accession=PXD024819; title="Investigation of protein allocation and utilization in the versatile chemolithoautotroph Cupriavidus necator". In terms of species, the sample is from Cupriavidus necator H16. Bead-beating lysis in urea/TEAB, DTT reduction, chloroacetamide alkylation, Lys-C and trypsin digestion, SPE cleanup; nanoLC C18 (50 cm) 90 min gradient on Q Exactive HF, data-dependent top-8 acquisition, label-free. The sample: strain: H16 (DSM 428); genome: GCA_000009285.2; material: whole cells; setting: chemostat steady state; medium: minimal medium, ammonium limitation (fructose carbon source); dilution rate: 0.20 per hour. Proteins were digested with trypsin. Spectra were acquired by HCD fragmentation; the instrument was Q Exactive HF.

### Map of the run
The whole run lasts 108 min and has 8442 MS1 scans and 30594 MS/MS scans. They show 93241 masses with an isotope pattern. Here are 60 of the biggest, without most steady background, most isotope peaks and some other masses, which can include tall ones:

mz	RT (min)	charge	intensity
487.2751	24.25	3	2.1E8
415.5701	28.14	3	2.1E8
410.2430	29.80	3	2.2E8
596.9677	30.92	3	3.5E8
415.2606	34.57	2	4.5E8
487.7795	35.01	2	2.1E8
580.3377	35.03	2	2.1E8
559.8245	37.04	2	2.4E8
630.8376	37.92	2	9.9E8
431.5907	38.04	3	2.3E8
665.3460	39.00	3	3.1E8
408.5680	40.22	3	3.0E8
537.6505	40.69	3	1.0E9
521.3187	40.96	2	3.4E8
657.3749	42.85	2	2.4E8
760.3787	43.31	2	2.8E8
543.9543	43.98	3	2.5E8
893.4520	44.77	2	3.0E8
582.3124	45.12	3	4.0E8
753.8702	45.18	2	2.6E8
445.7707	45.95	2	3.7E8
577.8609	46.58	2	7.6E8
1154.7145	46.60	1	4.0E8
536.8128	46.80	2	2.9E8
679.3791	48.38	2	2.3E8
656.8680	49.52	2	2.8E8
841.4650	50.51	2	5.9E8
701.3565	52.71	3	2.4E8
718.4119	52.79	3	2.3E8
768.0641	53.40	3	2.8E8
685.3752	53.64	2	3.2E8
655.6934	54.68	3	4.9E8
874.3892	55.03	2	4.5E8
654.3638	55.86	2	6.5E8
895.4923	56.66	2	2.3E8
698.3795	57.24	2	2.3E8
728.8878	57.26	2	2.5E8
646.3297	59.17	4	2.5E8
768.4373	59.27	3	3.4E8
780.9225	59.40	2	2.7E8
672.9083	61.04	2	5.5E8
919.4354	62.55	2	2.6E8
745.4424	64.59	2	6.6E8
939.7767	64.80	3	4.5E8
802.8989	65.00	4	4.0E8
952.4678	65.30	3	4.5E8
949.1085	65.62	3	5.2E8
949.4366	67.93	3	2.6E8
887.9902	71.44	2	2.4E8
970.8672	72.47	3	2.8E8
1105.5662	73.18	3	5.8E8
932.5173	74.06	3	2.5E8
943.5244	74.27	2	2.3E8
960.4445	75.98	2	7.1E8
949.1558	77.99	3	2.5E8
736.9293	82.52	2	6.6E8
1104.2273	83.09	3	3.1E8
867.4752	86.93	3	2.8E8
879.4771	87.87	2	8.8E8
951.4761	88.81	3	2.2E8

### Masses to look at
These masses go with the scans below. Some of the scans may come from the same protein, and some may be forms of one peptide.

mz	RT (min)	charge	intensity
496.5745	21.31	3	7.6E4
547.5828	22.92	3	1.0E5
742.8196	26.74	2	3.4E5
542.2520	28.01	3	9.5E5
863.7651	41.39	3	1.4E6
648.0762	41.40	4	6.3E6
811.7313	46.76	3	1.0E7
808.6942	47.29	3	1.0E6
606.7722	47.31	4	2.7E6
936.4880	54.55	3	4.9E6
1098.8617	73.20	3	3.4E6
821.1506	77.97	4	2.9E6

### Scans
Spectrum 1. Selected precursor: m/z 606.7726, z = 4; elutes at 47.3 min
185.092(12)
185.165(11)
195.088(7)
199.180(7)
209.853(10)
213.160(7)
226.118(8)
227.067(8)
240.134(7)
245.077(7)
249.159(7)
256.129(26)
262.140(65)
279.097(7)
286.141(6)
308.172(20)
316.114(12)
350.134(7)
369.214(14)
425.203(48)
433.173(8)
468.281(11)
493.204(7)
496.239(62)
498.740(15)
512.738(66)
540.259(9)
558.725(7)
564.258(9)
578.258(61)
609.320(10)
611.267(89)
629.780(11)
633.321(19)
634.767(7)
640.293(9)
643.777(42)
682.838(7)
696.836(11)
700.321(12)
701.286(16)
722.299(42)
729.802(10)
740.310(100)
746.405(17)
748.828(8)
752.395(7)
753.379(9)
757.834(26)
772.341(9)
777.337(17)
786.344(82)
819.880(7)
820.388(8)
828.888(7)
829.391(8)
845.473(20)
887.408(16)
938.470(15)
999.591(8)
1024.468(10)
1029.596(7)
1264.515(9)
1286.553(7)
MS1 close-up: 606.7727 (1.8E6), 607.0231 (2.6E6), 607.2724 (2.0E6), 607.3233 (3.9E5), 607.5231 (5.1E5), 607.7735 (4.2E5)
Peak assignments: y2 = 262.140, y3 = 425.203, y5 = 611.267, y6 = 740.310, b3 = 308.172, b5 = 496.239, b6 = 609.320, b8 = 887.408, b9 = 1024.468, b9 2+ = 512.738, b10 2+ = 578.258, b11 = 1286.553, b11 2+ = 643.777, b12 2+ = 700.321, b13 2+ = 757.834, b14 2+ = 786.344, y6-H2O = 722.299, b11-H2O 2+ = 634.767, b13-H2O 2+ = 748.828, b14-H2O 2+ = 777.337, internal-GH = 195.088, internal-ED-H2O = 227.067, internal-ED = 245.077, internal-YD = 279.097, internal-LDG = 286.141, internal-EDA = 316.114, internal-DAY = 350.134
Proposed sequence: IGHGMIYDHMMLDGLEDAYDK (99%)

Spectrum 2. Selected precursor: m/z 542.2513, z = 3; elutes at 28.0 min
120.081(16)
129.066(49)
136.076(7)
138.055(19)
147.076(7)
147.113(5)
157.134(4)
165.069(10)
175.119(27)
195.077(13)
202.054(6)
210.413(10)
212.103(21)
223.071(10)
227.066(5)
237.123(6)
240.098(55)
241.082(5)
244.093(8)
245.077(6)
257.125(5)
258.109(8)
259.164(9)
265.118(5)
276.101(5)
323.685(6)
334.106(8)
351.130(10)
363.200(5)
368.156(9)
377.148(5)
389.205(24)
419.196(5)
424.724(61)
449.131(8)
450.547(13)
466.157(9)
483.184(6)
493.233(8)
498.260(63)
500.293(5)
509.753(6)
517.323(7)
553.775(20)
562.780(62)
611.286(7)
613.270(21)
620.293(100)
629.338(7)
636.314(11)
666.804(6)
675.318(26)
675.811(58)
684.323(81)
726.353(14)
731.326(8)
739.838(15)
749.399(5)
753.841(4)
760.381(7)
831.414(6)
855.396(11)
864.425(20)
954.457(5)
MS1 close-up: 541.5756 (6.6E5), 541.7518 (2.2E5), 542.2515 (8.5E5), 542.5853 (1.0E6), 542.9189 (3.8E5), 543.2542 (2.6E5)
Peak assignments: y1 = 175.119, y4 = 517.323, y4 2+ = 259.164, y5 2+ = 323.685, y6 2+ = 389.205, y7 2+ = 424.724, y8 2+ = 498.260, y9 2+ = 562.780, y10 2+ = 620.293, y11 2+ = 684.323, b2 = 258.109, y4-NH3 = 500.293, y5-NH3 = 629.338, y6-NH3 = 760.381, y7-NH3 = 831.414, y9-H2O 2+ = 553.775, y10-H2O 2+ = 611.286, y11-H2O 2+ = 675.318, y11-NH3 2+ = 675.811, y12-NH3 2+ = 739.838, b2-H2O = 240.098, b2-NH3 = 241.082, b3-H2O = 368.156, b4-H2O = 483.184, internal-DE-H2O = 227.066, internal-QD = 244.093, internal-DE = 245.077, internal-QQ = 257.125, imm F = 120.081
Proposed sequence: EQQDEFAMESVRR (99%)
Probable co-eluting peptide: M[Oxidation]QTYEVELDGHER/3 at m/z 541.58, with b2 = 276.101, b3 = 377.148, y5 = 613.270, y6 = 726.353, y7 = 855.396

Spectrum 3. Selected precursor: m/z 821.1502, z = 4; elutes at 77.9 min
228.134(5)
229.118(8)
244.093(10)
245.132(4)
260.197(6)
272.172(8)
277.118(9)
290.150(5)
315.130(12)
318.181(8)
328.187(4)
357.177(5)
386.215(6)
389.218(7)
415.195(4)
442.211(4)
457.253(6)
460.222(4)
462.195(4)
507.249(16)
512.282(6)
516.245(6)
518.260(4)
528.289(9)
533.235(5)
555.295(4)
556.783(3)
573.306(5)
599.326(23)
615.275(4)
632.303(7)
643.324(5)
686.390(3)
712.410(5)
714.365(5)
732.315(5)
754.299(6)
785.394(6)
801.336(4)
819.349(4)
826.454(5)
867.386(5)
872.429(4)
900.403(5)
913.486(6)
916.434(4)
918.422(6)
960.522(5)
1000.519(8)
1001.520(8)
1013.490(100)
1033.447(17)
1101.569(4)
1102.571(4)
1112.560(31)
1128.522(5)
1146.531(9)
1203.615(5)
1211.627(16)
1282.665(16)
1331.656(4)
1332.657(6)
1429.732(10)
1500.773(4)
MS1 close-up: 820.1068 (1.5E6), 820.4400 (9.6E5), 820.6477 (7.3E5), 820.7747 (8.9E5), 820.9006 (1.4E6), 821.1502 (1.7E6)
Peak assignments: y2 = 260.197, y4 = 512.282, y5 = 643.324, y6 = 714.365, y7 = 785.394, y8 = 916.434, y9 = 1013.490, y9 2+ = 507.249, y10 = 1112.560, y10 2+ = 556.783, y11 = 1211.627, y12 = 1282.665, y13 = 1429.732, y14 = 1500.773, y16 2+ = 872.429, y24 2+ = 1331.656, b2 = 229.118, b3 = 415.195, b4 = 516.245, b6 = 732.315, b7 = 819.349, b8 = 918.422, b9 = 1033.447, b10 = 1146.531, b7-H2O = 801.336, b8-H2O = 900.403, b10-H2O = 1128.522, internal-IN = 228.134, internal-NE = 244.093, internal-FE = 277.118, internal-AFA = 290.150, internal-NEA = 315.130, internal-FAV = 318.181, internal-VDL = 328.187, internal-EIN = 357.177, internal-AFAV = 389.218, internal-NEAF = 462.195
Proposed sequence: LDWTTDSVDLFEINEAFAVVPMAAMHDLK isolated at M+3 (99%)

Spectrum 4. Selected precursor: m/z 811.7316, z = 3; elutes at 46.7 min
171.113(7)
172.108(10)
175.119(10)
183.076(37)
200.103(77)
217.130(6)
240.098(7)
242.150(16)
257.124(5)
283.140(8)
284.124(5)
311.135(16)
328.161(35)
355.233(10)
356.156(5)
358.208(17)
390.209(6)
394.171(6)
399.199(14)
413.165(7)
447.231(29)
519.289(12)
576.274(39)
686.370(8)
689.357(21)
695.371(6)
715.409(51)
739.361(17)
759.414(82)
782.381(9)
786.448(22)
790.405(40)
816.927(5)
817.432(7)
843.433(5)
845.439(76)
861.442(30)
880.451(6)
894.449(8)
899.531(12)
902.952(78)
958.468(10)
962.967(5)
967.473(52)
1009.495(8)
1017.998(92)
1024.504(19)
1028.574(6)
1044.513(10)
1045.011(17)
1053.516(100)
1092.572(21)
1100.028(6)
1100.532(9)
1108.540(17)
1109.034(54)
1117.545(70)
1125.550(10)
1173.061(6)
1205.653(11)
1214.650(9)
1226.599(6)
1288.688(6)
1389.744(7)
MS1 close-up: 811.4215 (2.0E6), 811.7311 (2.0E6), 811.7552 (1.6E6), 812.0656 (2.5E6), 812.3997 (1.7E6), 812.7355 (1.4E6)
Peak assignments: y1 = 175.119, y5 = 519.289, y7 = 715.409, y7 2+ = 358.208, y8 = 786.448, y9 = 899.531, y10 = 1028.574, y11 = 1214.650, y13 2+ = 759.414, y14 2+ = 816.927, y15 2+ = 845.439, y16 2+ = 902.952, y17 2+ = 967.473, y18 2+ = 1017.998, y19 2+ = 1053.516, y20 2+ = 1117.545, b2 = 200.103, b3 = 328.161, b4 = 399.199, y17-H2O 2+ = 958.468, y19-H2O 2+ = 1044.513, y19-NH3 2+ = 1045.011, y20-H2O 2+ = 1108.540, y20-NH3 2+ = 1109.034, y21-NH3 2+ = 1173.061, b2-NH3 = 183.076, b3-NH3 = 311.135, a2 = 172.108, internal-QQ = 257.124, y14 2+ M+1 = 817.432
Proposed sequence: AQQATEN[Deamidated]GDFRWEIAPVTVSGR (99%)

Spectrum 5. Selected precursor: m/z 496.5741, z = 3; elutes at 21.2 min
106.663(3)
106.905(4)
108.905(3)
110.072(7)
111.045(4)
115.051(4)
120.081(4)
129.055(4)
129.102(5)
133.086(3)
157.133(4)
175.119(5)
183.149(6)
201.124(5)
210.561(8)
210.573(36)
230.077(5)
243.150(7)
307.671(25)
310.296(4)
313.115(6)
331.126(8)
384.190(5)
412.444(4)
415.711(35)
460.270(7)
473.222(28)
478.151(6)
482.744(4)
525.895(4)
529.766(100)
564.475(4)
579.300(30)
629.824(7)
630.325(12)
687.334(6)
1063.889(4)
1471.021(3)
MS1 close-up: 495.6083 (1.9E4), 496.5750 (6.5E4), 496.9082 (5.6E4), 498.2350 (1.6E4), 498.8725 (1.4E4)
Peak assignments: y1 = 175.119, y4 2+ = 243.150, y5 2+ = 307.671, y7 2+ = 415.711, y8 2+ = 473.222, y9 2+ = 529.766, y10 2+ = 579.300, y11 2+ = 629.824, y12 2+ = 687.334, b2 = 115.051, b3 = 230.077, b4 = 331.126, b4-H2O = 313.115, internal-TV = 201.124
Proposed sequence: GGDTVIDTDEGPRR (99%)

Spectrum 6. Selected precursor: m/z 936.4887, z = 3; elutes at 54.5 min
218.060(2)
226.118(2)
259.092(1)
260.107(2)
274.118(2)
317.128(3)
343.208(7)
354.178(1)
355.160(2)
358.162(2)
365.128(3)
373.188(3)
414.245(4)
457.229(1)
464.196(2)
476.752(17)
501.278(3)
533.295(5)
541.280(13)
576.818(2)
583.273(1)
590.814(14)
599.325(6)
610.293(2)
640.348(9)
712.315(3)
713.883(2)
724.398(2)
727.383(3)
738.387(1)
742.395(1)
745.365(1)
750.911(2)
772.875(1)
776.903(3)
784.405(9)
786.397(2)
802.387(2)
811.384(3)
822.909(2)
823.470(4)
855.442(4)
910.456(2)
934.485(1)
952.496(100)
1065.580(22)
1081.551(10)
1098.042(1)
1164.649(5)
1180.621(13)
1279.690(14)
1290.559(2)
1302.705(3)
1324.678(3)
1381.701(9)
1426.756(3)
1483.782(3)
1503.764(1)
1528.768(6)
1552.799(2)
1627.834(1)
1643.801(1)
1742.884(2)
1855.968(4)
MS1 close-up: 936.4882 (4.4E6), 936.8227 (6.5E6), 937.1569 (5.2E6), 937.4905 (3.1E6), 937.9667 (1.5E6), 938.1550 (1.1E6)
Peak assignments: y3 = 343.208, y4 = 414.245, y6 = 599.325, y7 = 727.383, y8 = 784.405, y9 = 855.442, y11 = 1065.580, y11 2+ = 533.295, y12 = 1164.649, y13 = 1324.678, y14 = 1381.701, y15 = 1528.768, y16 = 1627.834, b7 = 724.398, b8 = 823.470, b10 = 1081.551, b10 2+ = 541.280, b11 = 1180.621, b11 2+ = 590.814, b12 = 1279.690, b12 2+ = 640.348, b13 = 1426.756, b13 2+ = 713.883, b14 = 1483.782, b14 2+ = 742.395, b15 = 1643.801, b16 = 1742.884, b17 = 1855.968, y21-NH3 2+ = 1098.042, internal-GC[Carbamidomethyl] = 218.060, internal-PAG = 226.118, internal-EE = 259.092, internal-C[Carbamidomethyl]V = 260.107, internal-GC[Carbamidomethyl]V = 317.128, internal-PAGQ = 354.178, internal-PEQ = 355.160, internal-VEE = 358.162, internal-FGC[Carbamidomethyl] = 365.128, internal-C[Carbamidomethyl]VL = 373.188, internal-VEEV = 457.229, internal-VFGC[Carbamidomethyl] = 464.196, internal-PEQVE = 583.273, internal-PEQVEE = 712.315
Proposed sequence: AGLKPEQVEEVVFGC[Carbamidomethyl]VLPAGQGQAPAR (99%)

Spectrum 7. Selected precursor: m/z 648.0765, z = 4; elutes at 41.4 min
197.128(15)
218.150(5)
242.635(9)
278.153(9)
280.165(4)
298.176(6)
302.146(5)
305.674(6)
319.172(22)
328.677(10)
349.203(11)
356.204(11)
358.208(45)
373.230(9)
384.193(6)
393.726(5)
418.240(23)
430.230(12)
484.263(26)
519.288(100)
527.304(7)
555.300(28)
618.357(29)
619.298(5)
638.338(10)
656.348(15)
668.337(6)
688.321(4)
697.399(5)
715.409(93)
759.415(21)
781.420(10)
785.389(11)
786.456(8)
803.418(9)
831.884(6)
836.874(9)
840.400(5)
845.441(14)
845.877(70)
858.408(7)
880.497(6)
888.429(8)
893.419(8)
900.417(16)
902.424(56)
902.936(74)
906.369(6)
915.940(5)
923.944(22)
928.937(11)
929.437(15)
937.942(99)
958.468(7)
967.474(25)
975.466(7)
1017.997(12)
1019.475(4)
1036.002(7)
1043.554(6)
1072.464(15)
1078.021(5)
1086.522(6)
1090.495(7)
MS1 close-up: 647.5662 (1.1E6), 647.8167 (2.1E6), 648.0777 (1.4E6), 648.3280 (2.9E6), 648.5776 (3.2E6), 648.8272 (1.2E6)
Compared with scan 4, this peptide measures about 156.10 Da heavier. Shared peaks include scan 4's y5, y7, y7 2+, y13 2+, y15 2+, y17 2+ and y18 2+. Shifted by that mass: that scan's b2 to 356.204 (b3 here), b3 to 484.263 (b4 here), b4 to 555.300 (b5 here).
Peak assignments: y3 = 319.172, y4 = 418.240, y5 = 519.288, y6 = 618.357, y7 = 715.409, y7 2+ = 358.208, y8 2+ = 393.726, y13 2+ = 759.415, y15 2+ = 845.441, y17 2+ = 967.474, y18 2+ = 1017.997, b3 = 356.204, b4 = 484.263, b4 2+ = 242.635, b5 = 555.300, b5 2+ = 278.153, b6 = 656.348, b6 2+ = 328.677, b7 = 785.389, b8 = 900.417, b10 = 1072.464, b12 2+ = 688.321, b14 2+ = 845.877, b15 2+ = 902.424, b16 2+ = 937.942, b18 2+ = 1036.002, b19 2+ = 1086.522, y3-NH3 = 302.146, y7-H2O = 697.399, y7-H2O 2+ = 349.203, y17-H2O 2+ = 958.468, b6-H2O = 638.338, b7-H2O 2+ = 384.193, b14-H2O 2+ = 836.874, b15-H2O 2+ = 893.419, b16-H2O 2+ = 928.937, b16-NH3 2+ = 929.437, b19-NH3 2+ = 1078.021, a5 = 527.304, internal-PV = 197.128, internal-PVT-H2O = 280.165, internal-PVT = 298.176, internal-FRWE = 619.298
Proposed sequence: RAQQATEN[Deamidated]GDFRWEIAPVTVSGR (99%)

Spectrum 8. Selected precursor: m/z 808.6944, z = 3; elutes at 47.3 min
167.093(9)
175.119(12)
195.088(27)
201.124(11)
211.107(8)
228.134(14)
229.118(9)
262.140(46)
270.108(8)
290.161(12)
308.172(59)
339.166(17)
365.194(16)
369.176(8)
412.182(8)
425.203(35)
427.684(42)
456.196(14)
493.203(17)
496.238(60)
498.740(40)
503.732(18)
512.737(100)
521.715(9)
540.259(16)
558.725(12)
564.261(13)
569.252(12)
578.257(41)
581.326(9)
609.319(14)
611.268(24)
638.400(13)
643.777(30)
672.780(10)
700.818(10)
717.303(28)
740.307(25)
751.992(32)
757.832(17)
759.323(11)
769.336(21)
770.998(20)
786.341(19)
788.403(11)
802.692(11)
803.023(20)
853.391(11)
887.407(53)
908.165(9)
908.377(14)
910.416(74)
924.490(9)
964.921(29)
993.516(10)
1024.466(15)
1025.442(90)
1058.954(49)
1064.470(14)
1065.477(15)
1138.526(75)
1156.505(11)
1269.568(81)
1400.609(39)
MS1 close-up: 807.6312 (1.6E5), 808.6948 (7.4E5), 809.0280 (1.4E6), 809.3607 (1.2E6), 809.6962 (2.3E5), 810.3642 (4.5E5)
The same neutral mass as scan 1, at another charge and at about the same time. Recurring here: scan 1's b10 2+, b11 2+, b13 2+, b14 2+, y2, y3, y5 and y6.
Peak assignments: y2 = 262.140, y3 = 425.203, y5 = 611.268, y6 = 740.307, y7 = 853.391, y8 = 910.416, y9 = 1025.442, y10 = 1138.526, y11 = 1269.568, y12 = 1400.609, y13 2+ = 769.336, y15 2+ = 908.377, y18 2+ = 1058.954, y19 3+ = 751.992, y20 3+ = 770.998, b3 = 308.172, b4 = 365.194, b5 = 496.238, b6 = 609.319, b8 = 887.407, b9 = 1024.466, b9 2+ = 512.737, b10 2+ = 578.257, b11 2+ = 643.777, b13 2+ = 757.832, b14 2+ = 786.341, b17 2+ = 964.921, b3-H2O = 290.161, b9-H2O 2+ = 503.732, b10-H2O 2+ = 569.252, a6 = 581.326, precursor-H2O 3+ = 802.692, precursor-NH3 3+ = 803.023, internal-GH-CO = 167.093, internal-GH = 195.088, internal-LD-CO = 201.124, internal-LD = 229.118
Proposed sequence: IGHGMIYDHMMLDGLEDAYDK (99%)

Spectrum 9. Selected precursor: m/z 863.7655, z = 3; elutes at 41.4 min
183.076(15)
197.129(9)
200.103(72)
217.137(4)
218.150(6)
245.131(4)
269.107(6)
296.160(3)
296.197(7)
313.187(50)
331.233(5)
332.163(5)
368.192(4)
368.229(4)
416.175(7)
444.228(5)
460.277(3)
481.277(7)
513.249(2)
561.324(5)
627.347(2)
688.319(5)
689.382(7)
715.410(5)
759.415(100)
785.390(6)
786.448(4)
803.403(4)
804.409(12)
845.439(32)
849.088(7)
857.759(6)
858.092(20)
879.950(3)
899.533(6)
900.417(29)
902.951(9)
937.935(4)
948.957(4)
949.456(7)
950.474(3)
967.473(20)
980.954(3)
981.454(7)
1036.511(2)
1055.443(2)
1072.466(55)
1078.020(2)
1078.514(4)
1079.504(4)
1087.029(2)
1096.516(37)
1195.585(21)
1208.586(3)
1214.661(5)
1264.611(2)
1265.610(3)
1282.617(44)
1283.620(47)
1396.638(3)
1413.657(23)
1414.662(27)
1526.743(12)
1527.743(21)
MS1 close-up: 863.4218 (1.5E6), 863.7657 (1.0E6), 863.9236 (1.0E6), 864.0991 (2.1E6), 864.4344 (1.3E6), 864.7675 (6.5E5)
Same neutral mass as scan 7, in a different charge state and at about the same time. Recurring here: that scan's b8, b10, b12 2+, b16 2+, y7, y13 2+, y15 2+ and y17 2+.
Peak assignments: y7 = 715.410, y8 = 786.448, y9 = 899.533, y11 = 1214.661, y13 2+ = 759.415, y15 2+ = 845.439, y16 2+ = 902.951, y17 2+ = 967.473, b7 = 785.390, b8 = 900.417, b10 = 1072.466, b12 2+ = 688.319, b16 2+ = 937.935, y22-NH3 2+ = 1208.586, b10-NH3 = 1055.443, b19-NH3 2+ = 1078.020, precursor-H2O 3+ = 857.759, precursor-NH3 3+ = 858.092, b19-NH3 2+ M+1 = 1078.514
Proposed sequence: RAQQATEN[Deamidated]GDFRWEIAPVTVSGR (90%)

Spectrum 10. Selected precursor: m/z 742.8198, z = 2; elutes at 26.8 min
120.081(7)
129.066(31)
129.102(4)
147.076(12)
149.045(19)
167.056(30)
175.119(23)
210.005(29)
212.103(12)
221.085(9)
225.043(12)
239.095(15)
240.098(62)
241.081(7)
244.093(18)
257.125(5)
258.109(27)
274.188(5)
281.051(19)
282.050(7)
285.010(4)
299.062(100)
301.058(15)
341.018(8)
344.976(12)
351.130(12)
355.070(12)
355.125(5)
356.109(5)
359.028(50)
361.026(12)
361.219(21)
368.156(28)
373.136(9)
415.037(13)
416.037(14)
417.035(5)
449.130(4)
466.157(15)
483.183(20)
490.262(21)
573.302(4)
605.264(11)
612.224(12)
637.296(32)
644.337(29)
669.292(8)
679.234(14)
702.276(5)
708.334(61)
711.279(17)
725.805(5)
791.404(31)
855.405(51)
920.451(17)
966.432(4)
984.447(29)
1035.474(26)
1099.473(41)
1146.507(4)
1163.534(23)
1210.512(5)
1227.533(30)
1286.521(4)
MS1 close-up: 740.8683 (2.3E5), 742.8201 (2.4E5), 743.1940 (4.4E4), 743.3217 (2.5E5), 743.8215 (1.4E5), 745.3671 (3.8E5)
Peak assignments: y1 = 175.119, y2 = 274.188, y3 = 361.219, y4 = 490.262, y5 = 637.296, y6 = 708.334, y7 = 855.405, y8 = 984.447, y9 = 1099.473, y10 = 1227.533, b2 = 258.109, y5-CH4SO = 573.302, y6-CH4SO = 644.337, y7-CH4SO = 791.404, y8-CH4SO = 920.451, y8-H2O = 966.432, y9-CH4SO = 1035.474, y10-CH4SO = 1163.534, y10-NH3 = 1210.512, y10-H2O 2+ = 605.264, y11-H2O 2+ = 669.292, b2-H2O = 240.098, b2-NH3 = 241.081, b3-H2O = 368.156, b4-H2O = 483.183, b5-H2O = 612.224, internal-QD = 244.093, internal-QQ = 257.125, internal-QDE-H2O = 355.125, internal-QDE = 373.136, imm F = 120.081
Proposed sequence: EQQDEFAM[Oxidation]ESVR (99%)

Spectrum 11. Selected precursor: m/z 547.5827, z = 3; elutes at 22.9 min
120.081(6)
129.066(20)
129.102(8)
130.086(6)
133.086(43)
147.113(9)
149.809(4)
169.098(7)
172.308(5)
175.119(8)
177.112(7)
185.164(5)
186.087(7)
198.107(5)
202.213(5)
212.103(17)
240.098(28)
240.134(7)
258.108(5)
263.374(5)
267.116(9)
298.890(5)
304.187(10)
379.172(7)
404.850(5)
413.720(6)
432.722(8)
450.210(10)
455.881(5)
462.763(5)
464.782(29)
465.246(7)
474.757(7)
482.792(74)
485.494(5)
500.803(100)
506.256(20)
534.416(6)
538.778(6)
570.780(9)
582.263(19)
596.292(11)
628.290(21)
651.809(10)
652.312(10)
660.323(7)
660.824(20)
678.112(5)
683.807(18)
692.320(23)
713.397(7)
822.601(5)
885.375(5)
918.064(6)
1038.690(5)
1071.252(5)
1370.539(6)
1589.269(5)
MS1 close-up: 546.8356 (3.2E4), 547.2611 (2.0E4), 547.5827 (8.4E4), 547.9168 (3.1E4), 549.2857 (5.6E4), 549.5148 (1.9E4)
Compared with scan 2, the neutral mass is about 15.99 Da heavier. Recurring here: that scan's b2 and y1. Moved by the same mass, divided by the ion's charge: scan 2's y7 2+ to 432.722, y8 2+ to 506.256, y9 2+ to 570.780, y10 2+ to 628.290, y11 2+ to 692.320.
Peak assignments: y1 = 175.119, y7 2+ = 432.722, y8 2+ = 506.256, y9 2+ = 570.780, y10 2+ = 628.290, y11 2+ = 692.320, b2 = 258.108, y9-CH4SO 2+ = 538.778, y10-CH4SO 2+ = 596.292, y11-CH4SO 2+ = 660.323, y11-NH3 2+ = 683.807, b2-H2O = 240.098, imm F = 120.081
Proposed sequence: EQQDEFAM[Oxidation]ESVRR (99%)

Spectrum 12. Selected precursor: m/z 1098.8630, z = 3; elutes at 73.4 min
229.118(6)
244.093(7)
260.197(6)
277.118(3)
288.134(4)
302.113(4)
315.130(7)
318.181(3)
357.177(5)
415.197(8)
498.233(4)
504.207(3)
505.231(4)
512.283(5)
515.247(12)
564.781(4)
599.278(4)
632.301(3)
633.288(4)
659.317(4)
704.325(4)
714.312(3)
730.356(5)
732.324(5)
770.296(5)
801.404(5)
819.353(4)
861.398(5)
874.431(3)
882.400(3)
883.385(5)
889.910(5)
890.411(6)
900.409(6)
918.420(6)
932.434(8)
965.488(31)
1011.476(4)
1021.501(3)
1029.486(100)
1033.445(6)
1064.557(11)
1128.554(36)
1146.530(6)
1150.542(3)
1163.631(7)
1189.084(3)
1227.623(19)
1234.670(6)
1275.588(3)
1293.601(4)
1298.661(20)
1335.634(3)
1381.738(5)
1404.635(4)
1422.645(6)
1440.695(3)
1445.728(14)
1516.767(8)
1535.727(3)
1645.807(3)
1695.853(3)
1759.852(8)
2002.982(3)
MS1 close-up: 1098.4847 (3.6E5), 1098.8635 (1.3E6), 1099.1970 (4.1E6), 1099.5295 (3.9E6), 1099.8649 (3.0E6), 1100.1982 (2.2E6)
Peak assignments: y2 = 260.197, y4 = 512.283, y5 = 659.317, y6 = 730.356, y8 = 932.434, y9 = 1029.486, y9 2+ = 515.247, y10 = 1128.554, y10 2+ = 564.781, y11 = 1227.623, y12 = 1298.661, y13 = 1445.728, y14 = 1516.767, y15 = 1645.807, y16 = 1759.852, y21 2+ = 1189.084, y26 2+ = 1440.695, b2 = 229.118, b3 = 415.197, b6 = 732.324, b7 = 819.353, b8 = 918.420, b9 = 1033.445, b10 = 1146.530, b11 = 1293.601, b12 = 1422.645, b13 = 1535.727, y9-CH4SO = 965.488, y9-H2O = 1011.476, y10-CH4SO = 1064.557, y11-CH4SO = 1163.631, y12-CH4SO = 1234.670, y13-CH4SO = 1381.738, y16-CH4SO = 1695.853, b4-H2O = 498.233, b5-H2O = 599.278, b6-H2O = 714.312, b8-H2O = 900.409, b11-H2O = 1275.588, b12-H2O = 1404.635, a6 = 704.325, internal-NE = 244.093, internal-FE = 277.118, internal-WT = 288.134, internal-DW = 302.113, internal-NEA = 315.130, internal-FAV = 318.181, internal-EIN = 357.177, internal-DWTT = 504.207, internal-DLFE = 505.231
Proposed sequence: LDWTTDSVDLFEINEAFAVVPMAAM[Oxidation]HDLK (99%)

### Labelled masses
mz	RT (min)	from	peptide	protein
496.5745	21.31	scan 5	GGDTVIDTDEGPRR	Acetyl-CoA C-acyltransferase (Q0KF99)
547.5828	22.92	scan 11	EQQDEFAM[Oxidation]ESVRR	Acetyl-CoA C-acyltransferase (Q0KF99)
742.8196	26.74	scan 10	EQQDEFAM[Oxidation]ESVR	Acetyl-CoA C-acyltransferase (Q0KF99)
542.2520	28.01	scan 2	EQQDEFAMESVRR	Acetyl-CoA C-acyltransferase (Q0KF99)
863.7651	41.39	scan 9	RAQQATEN[Deamidated]GDFRWEIAPVTVSGR	Acetyl-CoA C-acyltransferase (Q0KF99)
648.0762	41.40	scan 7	RAQQATEN[Deamidated]GDFRWEIAPVTVSGR	Acetyl-CoA C-acyltransferase (Q0KF99)
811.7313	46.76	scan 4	AQQATEN[Deamidated]GDFRWEIAPVTVSGR	Acetyl-CoA C-acyltransferase (Q0KF99)
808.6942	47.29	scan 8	IGHGMIYDHMMLDGLEDAYDK	Acetyl-CoA C-acyltransferase (Q0KF99)
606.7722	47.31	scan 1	IGHGMIYDHMMLDGLEDAYDK	Acetyl-CoA C-acyltransferase (Q0KF99)
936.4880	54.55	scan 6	AGLKPEQVEEVVFGC[Carbamidomethyl]VLPAGQGQAPAR	Acetyl-CoA C-acyltransferase (Q0KF99)
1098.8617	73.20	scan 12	LDWTTDSVDLFEINEAFAVVPMAAM[Oxidation]HDLK	Acetyl-CoA C-acyltransferase (Q0KF99)
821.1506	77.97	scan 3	LDWTTDSVDLFEINEAFAVVPMAAMHDLK isolated at M+3	Acetyl-CoA C-acyltransferase (Q0KF99)

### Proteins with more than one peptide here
- Scans 1, 2, 3, 4, 5, 6, 7, 8, 9, 10, 11 and 12: 8 peptides of Acetyl-CoA C-acyltransferase (H16_A0170, Q0KF99). These scans cover residues 41-67, 134-154, 174-222 and 303-331 of its 392 residues.